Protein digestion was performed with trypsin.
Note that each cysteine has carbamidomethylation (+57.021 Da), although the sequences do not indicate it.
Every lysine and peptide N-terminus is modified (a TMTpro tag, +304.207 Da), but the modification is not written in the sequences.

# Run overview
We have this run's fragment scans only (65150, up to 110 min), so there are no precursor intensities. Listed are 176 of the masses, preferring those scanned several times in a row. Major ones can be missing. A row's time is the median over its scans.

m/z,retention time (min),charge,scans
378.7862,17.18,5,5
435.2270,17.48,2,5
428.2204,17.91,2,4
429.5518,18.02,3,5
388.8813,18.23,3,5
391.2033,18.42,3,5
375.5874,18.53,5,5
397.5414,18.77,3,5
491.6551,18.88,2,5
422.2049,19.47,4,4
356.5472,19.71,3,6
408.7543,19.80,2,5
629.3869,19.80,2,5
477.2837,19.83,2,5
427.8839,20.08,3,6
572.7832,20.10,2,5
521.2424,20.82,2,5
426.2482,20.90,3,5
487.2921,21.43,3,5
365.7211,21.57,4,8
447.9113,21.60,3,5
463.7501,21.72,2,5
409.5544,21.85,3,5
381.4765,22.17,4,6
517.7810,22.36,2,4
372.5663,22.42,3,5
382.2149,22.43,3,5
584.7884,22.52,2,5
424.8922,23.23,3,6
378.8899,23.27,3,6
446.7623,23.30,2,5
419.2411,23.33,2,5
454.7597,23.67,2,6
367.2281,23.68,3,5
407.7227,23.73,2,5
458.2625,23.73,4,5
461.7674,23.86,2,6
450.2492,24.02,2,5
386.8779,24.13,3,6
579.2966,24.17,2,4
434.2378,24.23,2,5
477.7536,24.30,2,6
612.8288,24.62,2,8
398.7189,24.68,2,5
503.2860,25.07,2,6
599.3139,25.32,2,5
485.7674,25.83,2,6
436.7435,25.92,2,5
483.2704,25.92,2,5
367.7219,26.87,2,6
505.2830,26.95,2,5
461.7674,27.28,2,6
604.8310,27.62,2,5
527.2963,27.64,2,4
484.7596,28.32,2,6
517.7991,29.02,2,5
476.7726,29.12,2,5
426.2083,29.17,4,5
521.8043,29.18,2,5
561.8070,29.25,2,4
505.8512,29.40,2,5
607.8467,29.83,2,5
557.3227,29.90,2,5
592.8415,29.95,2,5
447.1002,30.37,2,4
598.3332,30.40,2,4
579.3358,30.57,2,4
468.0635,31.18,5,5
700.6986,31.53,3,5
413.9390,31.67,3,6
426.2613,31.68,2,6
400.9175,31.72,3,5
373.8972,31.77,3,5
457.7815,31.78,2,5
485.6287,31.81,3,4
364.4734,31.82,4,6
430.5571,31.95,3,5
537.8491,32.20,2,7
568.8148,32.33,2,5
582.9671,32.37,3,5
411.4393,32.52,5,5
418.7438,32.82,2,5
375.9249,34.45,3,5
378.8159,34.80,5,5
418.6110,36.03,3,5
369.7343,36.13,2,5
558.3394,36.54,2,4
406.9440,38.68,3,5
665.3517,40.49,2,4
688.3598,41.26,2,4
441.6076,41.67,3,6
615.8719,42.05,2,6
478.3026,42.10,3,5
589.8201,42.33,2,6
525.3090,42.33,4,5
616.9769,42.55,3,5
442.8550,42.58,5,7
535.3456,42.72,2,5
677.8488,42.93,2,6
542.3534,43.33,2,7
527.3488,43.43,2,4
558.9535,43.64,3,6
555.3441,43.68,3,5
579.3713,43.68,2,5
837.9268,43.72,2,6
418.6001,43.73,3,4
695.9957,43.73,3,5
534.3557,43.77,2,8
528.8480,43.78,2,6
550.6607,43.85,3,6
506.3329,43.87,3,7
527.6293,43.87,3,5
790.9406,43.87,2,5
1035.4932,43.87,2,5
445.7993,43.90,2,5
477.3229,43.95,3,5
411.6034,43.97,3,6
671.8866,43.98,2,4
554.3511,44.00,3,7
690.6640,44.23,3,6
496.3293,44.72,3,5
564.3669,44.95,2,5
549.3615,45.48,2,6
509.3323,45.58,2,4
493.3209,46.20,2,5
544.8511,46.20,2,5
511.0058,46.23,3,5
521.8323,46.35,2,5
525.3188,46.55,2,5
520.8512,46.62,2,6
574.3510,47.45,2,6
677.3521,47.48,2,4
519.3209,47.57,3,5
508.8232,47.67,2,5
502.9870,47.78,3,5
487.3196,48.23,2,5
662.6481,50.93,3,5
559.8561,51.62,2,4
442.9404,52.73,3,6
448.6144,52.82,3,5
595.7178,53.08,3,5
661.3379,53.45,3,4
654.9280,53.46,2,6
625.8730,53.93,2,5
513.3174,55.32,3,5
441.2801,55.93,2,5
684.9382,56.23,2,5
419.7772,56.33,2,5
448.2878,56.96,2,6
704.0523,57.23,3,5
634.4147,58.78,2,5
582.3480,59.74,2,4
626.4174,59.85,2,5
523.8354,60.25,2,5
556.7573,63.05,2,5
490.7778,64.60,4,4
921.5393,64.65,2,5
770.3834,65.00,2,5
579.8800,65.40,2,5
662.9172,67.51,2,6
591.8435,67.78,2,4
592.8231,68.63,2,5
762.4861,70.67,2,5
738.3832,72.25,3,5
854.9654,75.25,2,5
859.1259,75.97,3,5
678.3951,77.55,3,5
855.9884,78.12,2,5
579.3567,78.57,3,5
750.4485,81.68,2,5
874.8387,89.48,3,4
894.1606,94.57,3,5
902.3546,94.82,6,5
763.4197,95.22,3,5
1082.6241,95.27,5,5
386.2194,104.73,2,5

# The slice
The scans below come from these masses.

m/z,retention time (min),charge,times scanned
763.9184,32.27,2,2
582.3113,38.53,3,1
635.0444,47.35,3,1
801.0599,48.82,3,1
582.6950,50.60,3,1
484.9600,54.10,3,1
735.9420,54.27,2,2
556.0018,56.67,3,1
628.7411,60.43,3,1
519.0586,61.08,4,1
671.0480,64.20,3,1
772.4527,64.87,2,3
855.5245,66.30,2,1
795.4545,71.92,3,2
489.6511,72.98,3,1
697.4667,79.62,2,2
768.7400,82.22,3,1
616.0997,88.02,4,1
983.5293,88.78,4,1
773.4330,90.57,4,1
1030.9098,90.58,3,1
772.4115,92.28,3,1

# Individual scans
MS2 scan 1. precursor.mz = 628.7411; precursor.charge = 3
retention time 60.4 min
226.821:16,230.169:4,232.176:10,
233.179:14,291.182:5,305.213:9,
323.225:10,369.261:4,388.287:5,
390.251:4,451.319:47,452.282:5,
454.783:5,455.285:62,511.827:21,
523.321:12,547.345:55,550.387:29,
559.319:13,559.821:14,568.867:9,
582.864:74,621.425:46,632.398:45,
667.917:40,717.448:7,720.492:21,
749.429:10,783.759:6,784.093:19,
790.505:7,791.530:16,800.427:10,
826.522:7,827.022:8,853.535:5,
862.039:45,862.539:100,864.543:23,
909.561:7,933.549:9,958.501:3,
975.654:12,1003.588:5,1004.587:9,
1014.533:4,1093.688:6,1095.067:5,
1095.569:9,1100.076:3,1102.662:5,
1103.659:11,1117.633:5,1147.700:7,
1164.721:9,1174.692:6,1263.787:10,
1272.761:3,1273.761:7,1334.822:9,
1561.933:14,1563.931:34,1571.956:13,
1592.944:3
Candidate: KGDLAAVAVK (very high)
Peak assignments:
305.213  intact tag
369.261  b1^2
451.319  y1
455.285  b3^2
511.827  b4^2
547.345  b5^2
550.387  y2
582.864  b6^2
621.425  y3
632.398  b7^2
667.917  b8^2
717.448  b9^2
720.492  y4
791.530  y5
909.561  b3
975.654  y7
1093.688  b5
1147.700  y9
1164.721  b6
1263.787  b7
1334.822  b8

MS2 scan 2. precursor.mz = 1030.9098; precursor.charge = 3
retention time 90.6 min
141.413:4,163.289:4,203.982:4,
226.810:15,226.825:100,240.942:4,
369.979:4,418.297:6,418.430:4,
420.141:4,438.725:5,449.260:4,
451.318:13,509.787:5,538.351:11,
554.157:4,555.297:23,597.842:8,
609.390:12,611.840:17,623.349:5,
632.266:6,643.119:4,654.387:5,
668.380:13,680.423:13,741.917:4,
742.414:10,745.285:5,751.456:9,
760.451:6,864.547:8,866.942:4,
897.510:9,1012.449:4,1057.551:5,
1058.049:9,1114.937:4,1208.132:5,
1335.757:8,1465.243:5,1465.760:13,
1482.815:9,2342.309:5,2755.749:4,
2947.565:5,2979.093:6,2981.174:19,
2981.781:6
Candidate: LLNDHPDLLFPQAYGDIIAAASK (very high)
Peak assignments:
418.297  b1
449.260  b5^2
451.318  y1
538.351  y2
555.297  b7^2
609.390  y3
611.840  b8^2
632.266  PQAYGD internal
668.380  b9^2
680.423  y4
741.917  b10^2
751.456  y5
760.451  b4
864.547  y6
897.510  b5
1057.551  b16^2
1058.049  b16^2 isotope
1335.757  b9
1482.815  b10

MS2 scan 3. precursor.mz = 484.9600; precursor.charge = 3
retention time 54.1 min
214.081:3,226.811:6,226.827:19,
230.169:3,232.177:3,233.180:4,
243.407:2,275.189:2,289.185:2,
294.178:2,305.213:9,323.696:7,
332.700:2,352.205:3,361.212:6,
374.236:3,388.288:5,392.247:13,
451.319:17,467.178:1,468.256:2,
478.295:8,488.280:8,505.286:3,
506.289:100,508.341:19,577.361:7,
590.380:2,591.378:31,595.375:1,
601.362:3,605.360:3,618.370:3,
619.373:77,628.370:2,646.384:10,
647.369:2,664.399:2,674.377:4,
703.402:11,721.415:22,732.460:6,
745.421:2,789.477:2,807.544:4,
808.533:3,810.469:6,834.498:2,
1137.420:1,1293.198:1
Candidate: SNLLGSS(-h2o)GK (low) / SNLLGS(-h2o)SGK (very low)
Peak assignments (best match):
214.081  GSS(-h2o) internal
289.185  y3^2
305.213  intact tag
323.696  y4-H2O^2
332.700  y4^2
352.205  y5-H2O^2
361.212  y5^2
392.247  b1
451.319  y1
478.295  a2
488.280  b2-H2O
506.289  b2
508.341  y2
577.361  y3
591.378  a3
601.362  b3-H2O
619.373  b3
646.384  y4-H2O
647.369  y4-NH3
664.399  y4
703.402  y5-H2O
721.415  y5
732.460  b4
789.477  b5
834.498  y6

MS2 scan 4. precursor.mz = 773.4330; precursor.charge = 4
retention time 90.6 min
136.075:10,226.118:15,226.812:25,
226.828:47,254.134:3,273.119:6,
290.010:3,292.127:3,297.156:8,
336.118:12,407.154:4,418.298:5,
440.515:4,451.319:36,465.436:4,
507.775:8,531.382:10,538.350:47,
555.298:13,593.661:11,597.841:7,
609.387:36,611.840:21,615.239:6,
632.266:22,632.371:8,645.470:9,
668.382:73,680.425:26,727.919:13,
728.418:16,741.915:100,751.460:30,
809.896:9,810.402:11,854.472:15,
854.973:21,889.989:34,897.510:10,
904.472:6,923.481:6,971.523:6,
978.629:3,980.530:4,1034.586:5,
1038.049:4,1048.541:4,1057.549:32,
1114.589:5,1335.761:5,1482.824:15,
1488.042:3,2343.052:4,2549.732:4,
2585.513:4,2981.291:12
The same neutral mass as scan 2, at another charge and at about the same time. Shared peaks include that scan's b10, b10^2, b16^2, y1, y2, y3, y4 and y5.
Candidate: LLNDHPDLLFPQAYGDIIAAASK (very high)
Peak assignments:
136.075  Y immonium
226.118  PQ internal
292.127  AYG internal
297.156  PQA internal
336.118  YGD internal
407.154  AYGD internal
418.298  b1
451.319  y1
531.382  b2
538.350  y2
555.298  b7^2
609.387  y3
611.840  b8^2
632.266  PQAYGD internal
668.382  b9^2
680.425  y4
741.915  b10^2
751.460  y5
854.472  b12^2
854.973  b12^2 isotope
889.989  b13^2
897.510  b5
971.523  b14^2
1048.541  b16-H2O^2
1057.549  b16^2
1335.761  b9
1482.824  b10

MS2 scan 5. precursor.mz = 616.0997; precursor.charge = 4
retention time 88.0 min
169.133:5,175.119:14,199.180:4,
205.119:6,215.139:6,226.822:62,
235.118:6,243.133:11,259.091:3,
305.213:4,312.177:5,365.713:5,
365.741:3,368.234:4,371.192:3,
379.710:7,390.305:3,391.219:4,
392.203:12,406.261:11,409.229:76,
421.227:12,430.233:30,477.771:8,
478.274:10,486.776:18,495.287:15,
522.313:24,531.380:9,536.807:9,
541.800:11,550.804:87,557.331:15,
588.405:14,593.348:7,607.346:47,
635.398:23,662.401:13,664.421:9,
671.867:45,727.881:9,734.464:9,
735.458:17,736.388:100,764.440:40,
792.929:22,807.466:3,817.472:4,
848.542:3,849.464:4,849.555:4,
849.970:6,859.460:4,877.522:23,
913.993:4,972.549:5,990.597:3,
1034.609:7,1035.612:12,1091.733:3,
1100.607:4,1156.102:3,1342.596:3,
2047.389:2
Candidate: TNTHTLQIEEILELLPHR (very high)
Peak assignments:
175.119  y1
205.119  y3^2
215.139  TL internal
235.118  PH internal
243.133  IE internal
259.091  EE internal
305.213  intact tag
312.177  y2
371.192  b4-NH3^2
379.710  b4^2
391.219  y3-H2O
392.203  y3-NH3
406.261  b1
409.229  y3
421.227  b5-H2O^2
430.233  b5^2
477.771  b6-H2O^2
486.776  b6^2
522.313  y4
541.800  b7-H2O^2
550.804  b7^2
607.346  b8^2
635.398  y5
671.867  b9^2
727.881  b10-NH3^2
736.388  b10^2
764.440  y6
792.929  b11^2
849.464  b12^2
849.970  b12^2 isotope
859.460  b5
877.522  y7
913.993  b13^2
972.549  b6
1100.607  b7

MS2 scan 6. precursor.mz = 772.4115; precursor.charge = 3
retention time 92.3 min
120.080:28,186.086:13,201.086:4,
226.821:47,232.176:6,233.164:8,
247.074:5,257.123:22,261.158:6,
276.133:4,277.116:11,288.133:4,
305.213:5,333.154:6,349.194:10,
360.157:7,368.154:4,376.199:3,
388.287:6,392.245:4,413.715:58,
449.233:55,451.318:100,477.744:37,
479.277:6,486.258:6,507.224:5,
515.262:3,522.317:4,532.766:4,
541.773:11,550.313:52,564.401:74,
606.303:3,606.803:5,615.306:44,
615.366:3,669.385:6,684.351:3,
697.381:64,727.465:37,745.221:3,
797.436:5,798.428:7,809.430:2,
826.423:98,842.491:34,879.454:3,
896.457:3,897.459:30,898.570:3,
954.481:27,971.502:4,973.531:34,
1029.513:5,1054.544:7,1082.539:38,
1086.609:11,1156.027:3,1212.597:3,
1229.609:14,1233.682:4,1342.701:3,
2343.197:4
Candidate: SSAFEAGQFIMDYLK (very high)
Peak assignments:
120.080  F immonium
186.086  GQ internal
201.086  EA internal
233.164  FI-CO internal
247.074  MD internal
257.123  AGQ internal
261.158  FI internal
276.133  QF internal
277.116  FE internal
305.213  intact tag
333.154  GQF internal
360.157  IMD internal
392.245  b1
451.318  y1
479.277  b2
507.224  FIMD internal
522.317  a3
550.313  b3
564.401  y2
669.385  a4
697.381  b4
727.465  y3
798.428  a5
826.423  b5
842.491  y4
879.454  b6-H2O
897.459  b6
954.481  b7
973.531  y5
1054.544  a8
1082.539  b8
1086.609  y6
1229.609  b9
1233.682  y7
1342.701  b10

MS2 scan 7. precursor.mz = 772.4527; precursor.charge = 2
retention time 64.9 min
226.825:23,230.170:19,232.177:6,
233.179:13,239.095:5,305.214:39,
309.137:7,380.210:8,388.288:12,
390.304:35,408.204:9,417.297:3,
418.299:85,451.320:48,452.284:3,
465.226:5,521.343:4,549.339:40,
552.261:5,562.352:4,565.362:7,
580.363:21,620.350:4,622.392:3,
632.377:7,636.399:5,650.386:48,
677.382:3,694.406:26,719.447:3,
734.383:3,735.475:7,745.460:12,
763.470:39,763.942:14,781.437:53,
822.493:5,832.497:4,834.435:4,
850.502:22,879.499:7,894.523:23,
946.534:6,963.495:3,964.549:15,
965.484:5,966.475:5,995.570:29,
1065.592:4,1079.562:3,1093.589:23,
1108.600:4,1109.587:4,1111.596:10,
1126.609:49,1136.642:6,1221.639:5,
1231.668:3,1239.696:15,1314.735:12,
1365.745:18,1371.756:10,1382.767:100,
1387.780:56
Candidate: IMTLSNEK (very high)
Peak assignments:
305.214  intact tag
390.304  a1
418.299  b1
451.320  y1
521.343  a2
549.339  b2
562.352  y2-H2O
580.363  y2
622.392  a3
632.377  b3-H2O
650.386  b3
677.382  y3-NH3
694.406  y3
735.475  a4
745.460  b4-H2O
763.470  b4
763.942  p-NH3^2
781.437  y4
832.497  b5-H2O
850.502  b5
894.523  y5
946.534  b6-H2O
964.549  b6
995.570  y6
1065.592  a7
1093.589  b7
1108.600  y7-H2O
1109.587  y7-NH3
1126.609  y7

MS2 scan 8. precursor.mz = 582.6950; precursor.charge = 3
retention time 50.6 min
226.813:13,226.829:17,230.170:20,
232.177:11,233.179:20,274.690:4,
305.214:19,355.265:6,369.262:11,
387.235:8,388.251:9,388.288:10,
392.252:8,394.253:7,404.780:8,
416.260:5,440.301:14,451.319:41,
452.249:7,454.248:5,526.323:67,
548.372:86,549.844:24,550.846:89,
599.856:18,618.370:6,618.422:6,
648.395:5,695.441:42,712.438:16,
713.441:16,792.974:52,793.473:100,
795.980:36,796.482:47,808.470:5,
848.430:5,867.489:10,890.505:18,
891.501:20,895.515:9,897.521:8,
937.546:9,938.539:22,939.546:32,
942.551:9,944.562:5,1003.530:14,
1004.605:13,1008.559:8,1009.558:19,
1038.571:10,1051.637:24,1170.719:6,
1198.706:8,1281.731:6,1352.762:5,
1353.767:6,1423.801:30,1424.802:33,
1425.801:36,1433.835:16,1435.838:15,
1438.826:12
Candidate: KAAGDFPK (very high)
Peak assignments:
274.690  y2^2
305.214  intact tag
369.262  b1^2
404.780  b2^2
440.301  b3^2
451.319  y1
526.323  b5^2
548.372  y2
599.856  b6^2
695.441  y3
867.489  y5
1009.558  y7
1051.637  b5
1170.719  a6
1198.706  b6

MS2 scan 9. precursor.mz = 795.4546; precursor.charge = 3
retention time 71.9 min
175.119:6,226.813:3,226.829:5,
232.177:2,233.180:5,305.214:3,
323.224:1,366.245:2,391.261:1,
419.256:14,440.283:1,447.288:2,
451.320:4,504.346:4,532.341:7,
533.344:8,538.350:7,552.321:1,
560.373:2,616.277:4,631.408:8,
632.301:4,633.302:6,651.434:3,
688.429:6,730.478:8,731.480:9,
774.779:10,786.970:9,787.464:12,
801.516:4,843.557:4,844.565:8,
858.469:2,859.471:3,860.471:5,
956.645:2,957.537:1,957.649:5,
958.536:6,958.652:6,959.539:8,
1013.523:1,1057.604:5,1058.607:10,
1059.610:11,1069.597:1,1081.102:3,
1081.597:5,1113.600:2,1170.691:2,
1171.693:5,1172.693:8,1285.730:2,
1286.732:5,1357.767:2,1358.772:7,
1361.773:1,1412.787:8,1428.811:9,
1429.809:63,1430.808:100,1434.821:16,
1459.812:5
Candidate: AALQISQSGQTCALLSK (moderate)
Peak assignments:
305.214  intact tag
447.288  b2
451.320  y1
538.350  y2
560.373  b3
651.434  y3
688.429  b4
801.516  b5
Likely co-fragmented peptide: NIVVILPSSGER (2+), giving y1 175.119, b2 532.341, b3 631.408, y6 632.301, b4 730.478, b5 843.557, y8 858.469, b6 956.645, y9 957.537

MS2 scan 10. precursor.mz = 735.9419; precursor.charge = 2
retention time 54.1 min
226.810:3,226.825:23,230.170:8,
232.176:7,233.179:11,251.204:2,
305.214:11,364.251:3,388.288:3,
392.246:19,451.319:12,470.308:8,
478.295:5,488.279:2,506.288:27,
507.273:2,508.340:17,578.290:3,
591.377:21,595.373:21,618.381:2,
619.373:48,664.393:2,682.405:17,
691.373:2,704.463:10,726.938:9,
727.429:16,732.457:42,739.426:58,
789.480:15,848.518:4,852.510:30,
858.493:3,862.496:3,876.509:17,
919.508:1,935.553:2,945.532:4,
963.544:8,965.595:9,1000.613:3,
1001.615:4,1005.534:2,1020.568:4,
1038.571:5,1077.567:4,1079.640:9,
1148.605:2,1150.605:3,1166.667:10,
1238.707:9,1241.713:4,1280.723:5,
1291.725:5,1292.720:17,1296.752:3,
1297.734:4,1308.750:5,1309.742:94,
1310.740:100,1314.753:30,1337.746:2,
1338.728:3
Candidate: SNLLGSSGK (very high)
Peak assignments:
305.214  intact tag
364.251  a1
392.246  b1
451.319  y1
478.295  a2
488.279  b2-H2O
506.288  b2
508.340  y2
591.377  a3
595.373  y3
619.373  b3
664.393  y4-H2O
682.405  y4
704.463  a4
726.938  p-H2O^2
727.429  p-NH3^2
732.457  b4
739.426  y5
789.480  b5
848.518  a6
852.510  y6
858.493  b6-H2O
876.509  b6
935.553  a7
945.532  b7-H2O
963.544  b7
965.595  y7
1020.568  b8
1079.640  y8

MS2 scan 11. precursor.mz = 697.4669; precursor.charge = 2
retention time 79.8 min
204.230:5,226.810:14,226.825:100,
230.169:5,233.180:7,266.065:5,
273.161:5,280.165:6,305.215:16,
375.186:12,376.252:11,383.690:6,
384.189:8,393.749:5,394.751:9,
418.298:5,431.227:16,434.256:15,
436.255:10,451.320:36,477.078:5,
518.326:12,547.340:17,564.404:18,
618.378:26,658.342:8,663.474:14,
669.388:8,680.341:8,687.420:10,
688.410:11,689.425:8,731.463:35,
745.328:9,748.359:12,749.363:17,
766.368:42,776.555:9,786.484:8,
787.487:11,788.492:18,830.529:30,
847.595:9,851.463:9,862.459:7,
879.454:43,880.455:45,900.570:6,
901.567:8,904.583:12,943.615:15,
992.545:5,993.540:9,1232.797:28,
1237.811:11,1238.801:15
Candidate: ELAIVLK (high)
Peak assignments:
305.215  intact tag
434.256  b1
451.320  y1
547.340  b2
564.404  y2
618.378  b3
663.474  y3
731.463  b4
776.555  y4
830.529  b5
847.595  y5
943.615  b6

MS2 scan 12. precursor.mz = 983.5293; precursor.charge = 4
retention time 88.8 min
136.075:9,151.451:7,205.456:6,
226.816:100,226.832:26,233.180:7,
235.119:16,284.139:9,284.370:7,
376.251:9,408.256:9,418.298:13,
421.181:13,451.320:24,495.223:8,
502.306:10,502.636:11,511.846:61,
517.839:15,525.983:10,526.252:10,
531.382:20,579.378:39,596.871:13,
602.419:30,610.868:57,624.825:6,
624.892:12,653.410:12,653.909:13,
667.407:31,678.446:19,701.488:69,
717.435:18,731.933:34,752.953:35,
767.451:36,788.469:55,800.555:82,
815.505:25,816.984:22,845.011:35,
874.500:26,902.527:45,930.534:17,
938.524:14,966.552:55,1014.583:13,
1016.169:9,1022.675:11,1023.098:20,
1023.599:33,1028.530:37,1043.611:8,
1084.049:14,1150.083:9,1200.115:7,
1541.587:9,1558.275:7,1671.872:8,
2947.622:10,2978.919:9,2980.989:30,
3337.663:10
Candidate: ILAVVPHGEIEAVDQPWTNWQEALDHVQK (very high)
Peak assignments:
235.119  PH internal
284.139  PW internal
408.256  y4^2
418.298  b1
421.181  PHGE internal
451.320  y1
517.839  b7^2
531.382  b2
579.378  y2
602.419  b3
610.868  b9^2
667.407  b10^2
678.446  y3
701.488  b4
731.933  b11^2
767.451  b12^2
800.555  b5
815.505  y4
816.984  b13^2
874.500  b14^2
930.534  y5
938.524  b15^2
1028.530  y14^2
1043.611  y6
1084.049  y15-NH3^2
1150.083  y16^2
1671.872  y11

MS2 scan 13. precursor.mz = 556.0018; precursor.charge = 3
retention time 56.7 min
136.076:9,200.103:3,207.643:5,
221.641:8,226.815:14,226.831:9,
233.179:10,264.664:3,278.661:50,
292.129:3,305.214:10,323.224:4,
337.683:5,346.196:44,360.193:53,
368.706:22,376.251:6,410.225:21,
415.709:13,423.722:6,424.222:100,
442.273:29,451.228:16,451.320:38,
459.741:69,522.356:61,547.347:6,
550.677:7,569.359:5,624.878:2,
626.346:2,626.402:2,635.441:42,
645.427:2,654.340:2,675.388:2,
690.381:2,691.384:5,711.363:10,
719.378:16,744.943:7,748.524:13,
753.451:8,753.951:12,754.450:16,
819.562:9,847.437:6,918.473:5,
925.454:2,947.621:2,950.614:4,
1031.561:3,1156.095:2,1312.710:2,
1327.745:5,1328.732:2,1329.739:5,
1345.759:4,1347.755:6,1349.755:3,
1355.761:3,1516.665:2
Candidate: HNYQALLAK (very high)
Peak assignments:
136.076  Y immonium
200.103  QA internal
221.641  b1^2
278.661  b2^2
292.129  YQ internal
305.214  intact tag
360.193  b3^2
415.709  b4-NH3^2
424.222  b4^2
442.273  b1
451.228  b5-NH3^2
451.320  y1
459.741  b5^2
522.356  y2
635.441  y3
691.384  a3
719.378  b3
748.524  y4
819.562  y5
847.437  b4
918.473  b5
947.621  y6
1031.561  b6

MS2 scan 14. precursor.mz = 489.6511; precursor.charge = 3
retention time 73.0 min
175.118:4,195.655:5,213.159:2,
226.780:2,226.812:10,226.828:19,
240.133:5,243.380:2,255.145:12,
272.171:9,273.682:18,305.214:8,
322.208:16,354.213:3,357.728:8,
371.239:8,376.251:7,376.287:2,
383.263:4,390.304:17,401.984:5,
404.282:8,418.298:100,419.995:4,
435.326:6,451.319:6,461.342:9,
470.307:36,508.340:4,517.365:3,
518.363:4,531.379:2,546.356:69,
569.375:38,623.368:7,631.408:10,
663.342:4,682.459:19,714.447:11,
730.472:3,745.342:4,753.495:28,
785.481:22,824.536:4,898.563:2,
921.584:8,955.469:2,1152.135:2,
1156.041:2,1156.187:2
Candidate: IQPAAIVVVPR (very high)
Peak assignments:
175.118  y1
213.159  IV internal
240.133  PAA internal
255.145  y2-NH3
272.171  y2
305.214  intact tag
354.213  y3-NH3
371.239  y3
383.263  AIVV internal
390.304  a1
418.298  b1
470.307  y4
518.363  a2
546.356  b2
569.375  y5
682.459  y6
714.447  b4
753.495  y7
785.481  b5
824.536  y8
898.563  b6
921.584  y9

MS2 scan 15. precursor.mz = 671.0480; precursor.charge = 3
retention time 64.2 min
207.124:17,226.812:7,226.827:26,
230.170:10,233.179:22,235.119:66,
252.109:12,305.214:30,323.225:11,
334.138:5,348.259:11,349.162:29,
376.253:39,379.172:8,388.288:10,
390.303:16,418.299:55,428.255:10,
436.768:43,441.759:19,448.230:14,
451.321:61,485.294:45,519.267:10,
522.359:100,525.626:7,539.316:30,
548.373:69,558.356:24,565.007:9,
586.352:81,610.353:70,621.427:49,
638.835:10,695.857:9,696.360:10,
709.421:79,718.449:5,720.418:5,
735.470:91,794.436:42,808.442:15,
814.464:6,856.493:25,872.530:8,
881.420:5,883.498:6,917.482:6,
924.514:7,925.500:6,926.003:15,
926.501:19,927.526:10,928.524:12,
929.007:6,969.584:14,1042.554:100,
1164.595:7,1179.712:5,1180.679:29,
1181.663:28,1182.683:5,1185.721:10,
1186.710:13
Candidate: AYAVFADPHNVAK (very high)
Peak assignments:
207.124  PH-CO internal
235.119  PH internal
252.109  HN internal
305.214  intact tag
334.138  FAD internal
348.259  a1
349.162  PHN internal
376.253  b1
428.255  y5-NH3^2
436.768  y5^2
448.230  PHNV internal
451.321  y1
485.294  y6^2
519.267  PHNVA internal
522.359  y2
539.316  b2
610.353  b3
621.427  y3
638.835  b9^2
695.857  b10^2
696.360  b10^2 isotope
709.421  b4
718.449  y4-NH3
735.470  y4
856.493  b5
872.530  y5
927.526  b6
969.584  y6
1042.554  b7

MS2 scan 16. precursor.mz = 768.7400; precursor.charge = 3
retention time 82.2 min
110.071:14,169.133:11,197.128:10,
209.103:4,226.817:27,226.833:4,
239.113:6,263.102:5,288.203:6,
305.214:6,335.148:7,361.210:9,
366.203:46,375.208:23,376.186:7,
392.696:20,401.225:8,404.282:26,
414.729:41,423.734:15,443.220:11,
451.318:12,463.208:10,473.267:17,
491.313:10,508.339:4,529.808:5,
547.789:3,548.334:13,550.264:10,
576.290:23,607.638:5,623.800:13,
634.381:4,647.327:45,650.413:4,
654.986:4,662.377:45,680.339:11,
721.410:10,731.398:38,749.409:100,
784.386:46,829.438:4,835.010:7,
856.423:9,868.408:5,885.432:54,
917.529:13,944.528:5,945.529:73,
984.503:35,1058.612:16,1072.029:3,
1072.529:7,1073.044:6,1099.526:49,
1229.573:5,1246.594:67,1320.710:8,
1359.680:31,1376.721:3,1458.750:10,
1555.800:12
Candidate: VSGNSPVIFDVTHALQCR (very high)
Peak assignments:
110.071  H immonium
169.133  PV-CO internal
197.128  PV internal
209.103  HA internal
239.113  TH internal
263.102  FD internal
305.214  intact tag
335.148  y2
376.186  IFD internal
392.696  y6^2
404.282  b1
443.220  y7^2
463.208  y3
491.313  b2
548.334  b3
550.264  y9^2
576.290  y4
623.800  y10^2
634.381  a4
647.327  y5
662.377  b4
680.339  y11^2
721.410  a5
731.398  b5-H2O
749.409  b5
784.386  y6
829.438  b13^2
868.408  y7-NH3
885.432  y7
917.529  a7
945.529  b7
984.503  y8
1058.612  b8
1099.526  y9
1229.573  y10-NH3
1246.594  y10
1320.710  b10
1359.680  y11
1458.750  y12
1555.800  y13

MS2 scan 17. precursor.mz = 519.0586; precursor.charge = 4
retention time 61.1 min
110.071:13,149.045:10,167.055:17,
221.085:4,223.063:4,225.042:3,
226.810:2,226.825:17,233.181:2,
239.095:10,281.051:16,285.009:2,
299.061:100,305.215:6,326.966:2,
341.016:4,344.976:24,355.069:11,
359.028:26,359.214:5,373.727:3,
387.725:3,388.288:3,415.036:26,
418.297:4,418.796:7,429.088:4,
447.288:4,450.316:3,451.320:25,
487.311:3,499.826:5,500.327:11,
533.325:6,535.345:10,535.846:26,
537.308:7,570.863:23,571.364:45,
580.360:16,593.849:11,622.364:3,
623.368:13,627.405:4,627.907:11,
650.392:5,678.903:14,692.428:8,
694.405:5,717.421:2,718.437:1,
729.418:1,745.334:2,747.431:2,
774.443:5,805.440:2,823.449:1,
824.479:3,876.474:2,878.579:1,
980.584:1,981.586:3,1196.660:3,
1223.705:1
Candidate: LDGRPVMIIGHQ(deam)K (very high)
Peak assignments:
110.071  H immonium
305.215  intact tag
359.214  y3^2
373.727  b4^2
387.725  y4^2
418.297  b1
451.320  y1
533.325  b2
537.308  b7^2
580.360  y2
593.849  b8^2
650.392  b9^2
678.903  b10^2
717.421  y3
729.418  b4-NH3
747.431  b11^2
774.443  y4

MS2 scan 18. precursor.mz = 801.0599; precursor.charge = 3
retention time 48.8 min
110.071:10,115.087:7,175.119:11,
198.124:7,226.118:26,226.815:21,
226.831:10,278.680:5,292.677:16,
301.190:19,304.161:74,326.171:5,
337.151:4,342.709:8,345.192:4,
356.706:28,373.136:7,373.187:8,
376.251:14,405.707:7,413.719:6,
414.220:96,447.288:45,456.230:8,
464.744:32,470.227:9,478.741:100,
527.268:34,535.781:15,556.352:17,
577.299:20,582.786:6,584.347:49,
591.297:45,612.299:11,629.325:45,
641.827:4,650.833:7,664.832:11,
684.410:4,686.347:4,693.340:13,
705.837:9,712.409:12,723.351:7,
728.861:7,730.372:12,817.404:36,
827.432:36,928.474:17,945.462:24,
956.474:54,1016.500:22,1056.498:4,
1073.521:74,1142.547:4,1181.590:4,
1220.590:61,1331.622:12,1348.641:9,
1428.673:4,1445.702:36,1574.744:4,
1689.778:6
Candidate: AAHQDEPQFGAQSTPLDER (very high)
Peak assignments:
110.071  H immonium
175.119  y1
198.124  PQ-CO internal
226.118  PQ internal
292.677  b3^2
304.161  y2
326.171  PLD internal
356.706  b4^2
373.136  QDE internal
373.187  PQF internal
376.251  b1
405.707  b5-NH3^2
414.220  b5^2
447.288  b2
470.227  b6-NH3^2
478.741  b6^2
527.268  b7^2
556.352  a3
582.786  b8-NH3^2
584.347  b3
591.297  b8^2
612.299  y5-NH3
629.325  y5
664.832  b9^2
684.410  a4
693.340  b10^2
712.409  b4
723.351  y13^2
728.861  b11^2
730.372  y6
817.404  y7
827.432  b5
928.474  a6
945.462  y8
956.474  b6
1016.500  y9
1056.498  y10-NH3
1073.521  y10
1181.590  b8
1220.590  y11
1331.622  y12-NH3
1348.641  y12
1428.673  y13-NH3
1445.702  y13
1574.744  y14
1689.778  y15

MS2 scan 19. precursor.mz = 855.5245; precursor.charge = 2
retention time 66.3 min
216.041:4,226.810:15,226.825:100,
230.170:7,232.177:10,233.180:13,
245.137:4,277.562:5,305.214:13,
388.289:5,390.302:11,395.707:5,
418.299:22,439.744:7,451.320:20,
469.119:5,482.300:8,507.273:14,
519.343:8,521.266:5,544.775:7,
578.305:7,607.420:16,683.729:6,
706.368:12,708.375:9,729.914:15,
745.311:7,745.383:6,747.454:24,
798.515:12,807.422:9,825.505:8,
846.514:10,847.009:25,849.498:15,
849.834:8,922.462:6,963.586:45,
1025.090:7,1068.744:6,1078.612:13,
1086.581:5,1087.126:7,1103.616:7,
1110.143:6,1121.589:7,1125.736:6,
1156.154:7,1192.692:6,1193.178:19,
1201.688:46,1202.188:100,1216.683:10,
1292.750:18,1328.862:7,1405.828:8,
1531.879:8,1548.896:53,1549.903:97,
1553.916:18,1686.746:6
Candidate: LTLDLGGEKR (high)
Peak assignments:
305.214  intact tag
390.302  a1
418.299  b1
482.300  y6^2
519.343  b2
607.420  y2
747.454  b4
846.514  p-H2O^2
847.009  p-NH3^2
963.586  y6
1078.612  y7
1103.616  b8
1292.750  y9

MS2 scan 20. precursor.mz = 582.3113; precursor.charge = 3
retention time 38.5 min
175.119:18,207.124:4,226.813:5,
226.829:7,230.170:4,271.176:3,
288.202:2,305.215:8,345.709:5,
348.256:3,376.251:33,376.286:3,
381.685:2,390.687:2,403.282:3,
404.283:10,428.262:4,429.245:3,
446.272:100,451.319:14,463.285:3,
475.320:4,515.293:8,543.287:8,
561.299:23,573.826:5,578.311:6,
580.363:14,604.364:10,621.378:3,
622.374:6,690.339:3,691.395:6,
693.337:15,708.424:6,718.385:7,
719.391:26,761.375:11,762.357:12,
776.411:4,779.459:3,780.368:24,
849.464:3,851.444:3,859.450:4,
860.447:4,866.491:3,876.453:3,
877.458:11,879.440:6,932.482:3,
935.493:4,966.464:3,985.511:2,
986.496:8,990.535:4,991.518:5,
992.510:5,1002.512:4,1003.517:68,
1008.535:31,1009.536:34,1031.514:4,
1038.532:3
Candidate: SADDSVSAQEK (very high)
Peak assignments:
305.215  intact tag
345.709  y3-H2O^2
451.319  y1
463.285  b2
578.311  b3
580.363  y2
691.395  y3-NH3
693.337  b4
708.424  y3
762.357  b5-H2O
779.459  y4
780.368  b5
849.464  y5-NH3
851.444  a6
866.491  y5
879.440  b6
966.464  b7

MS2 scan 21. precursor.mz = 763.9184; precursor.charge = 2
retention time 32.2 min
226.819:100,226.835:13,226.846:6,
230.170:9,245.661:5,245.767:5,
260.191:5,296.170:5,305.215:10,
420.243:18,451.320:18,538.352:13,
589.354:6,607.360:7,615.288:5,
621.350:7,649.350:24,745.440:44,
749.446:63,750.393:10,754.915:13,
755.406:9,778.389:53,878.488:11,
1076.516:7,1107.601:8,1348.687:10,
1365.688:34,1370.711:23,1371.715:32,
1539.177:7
Candidate: DTQEPNSK (very high)
Peak assignments:
305.215  intact tag
420.243  b1
451.320  y1
538.352  y2
621.350  a3
649.350  b3
749.446  y4
750.393  a4
754.915  p-H2O^2
755.406  p-NH3^2
778.389  b4
878.488  y5
1076.516  b7
1107.601  y7

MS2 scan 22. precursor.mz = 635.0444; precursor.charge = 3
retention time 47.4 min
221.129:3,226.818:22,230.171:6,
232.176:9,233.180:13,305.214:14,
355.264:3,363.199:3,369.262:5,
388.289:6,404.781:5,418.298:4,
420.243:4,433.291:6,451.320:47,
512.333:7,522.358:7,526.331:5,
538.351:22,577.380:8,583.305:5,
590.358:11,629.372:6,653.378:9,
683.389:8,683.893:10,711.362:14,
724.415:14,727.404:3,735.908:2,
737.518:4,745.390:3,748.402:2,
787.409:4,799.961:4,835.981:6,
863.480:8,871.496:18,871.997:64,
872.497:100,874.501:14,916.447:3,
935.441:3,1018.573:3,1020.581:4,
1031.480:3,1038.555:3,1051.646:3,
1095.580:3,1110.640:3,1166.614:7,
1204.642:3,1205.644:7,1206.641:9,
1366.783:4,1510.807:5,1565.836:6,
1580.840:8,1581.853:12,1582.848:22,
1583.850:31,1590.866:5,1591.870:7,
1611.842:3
Candidate: KAGWQADSK (very high)
Peak assignments:
305.214  intact tag
369.262  b1^2
404.781  b2^2
433.291  b3^2
451.320  y1
526.331  b4^2
538.351  y2
590.358  b5^2
629.372  p-NH3^3
653.378  y3
683.389  b7^2
683.893  b7^2 isotope
724.415  y4
737.518  b1
1038.555  y6
1051.646  b4
1095.580  y7
1166.614  y8

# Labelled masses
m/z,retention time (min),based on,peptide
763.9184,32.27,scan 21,DTQEPNSK
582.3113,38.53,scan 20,SADDSVSAQEK
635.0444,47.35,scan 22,KAGWQADSK
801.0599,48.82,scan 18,AAHQDEPQFGAQSTPLDER
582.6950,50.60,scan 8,KAAGDFPK
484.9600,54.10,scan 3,SNLLGSS(-h2o)GK (site uncertain)
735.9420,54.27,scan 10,SNLLGSSGK
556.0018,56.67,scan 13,HNYQALLAK
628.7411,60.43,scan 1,KGDLAAVAVK
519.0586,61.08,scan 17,LDGRPVMIIGHQ(deam)K
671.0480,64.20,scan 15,AYAVFADPHNVAK
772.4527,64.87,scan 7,IMTLSNEK
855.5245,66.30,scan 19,LTLDLGGEKR
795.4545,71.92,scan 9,AALQISQSGQTCALLSK (uncertain)
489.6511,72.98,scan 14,IQPAAIVVVPR
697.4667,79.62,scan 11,ELAIVLK
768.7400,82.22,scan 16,VSGNSPVIFDVTHALQCR
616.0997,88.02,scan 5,TNTHTLQIEEILELLPHR
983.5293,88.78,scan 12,ILAVVPHGEIEAVDQPWTNWQEALDHVQK
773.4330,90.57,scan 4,LLNDHPDLLFPQAYGDIIAAASK
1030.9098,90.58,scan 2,LLNDHPDLLFPQAYGDIIAAASK
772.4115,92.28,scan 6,SSAFEAGQFIMDYLK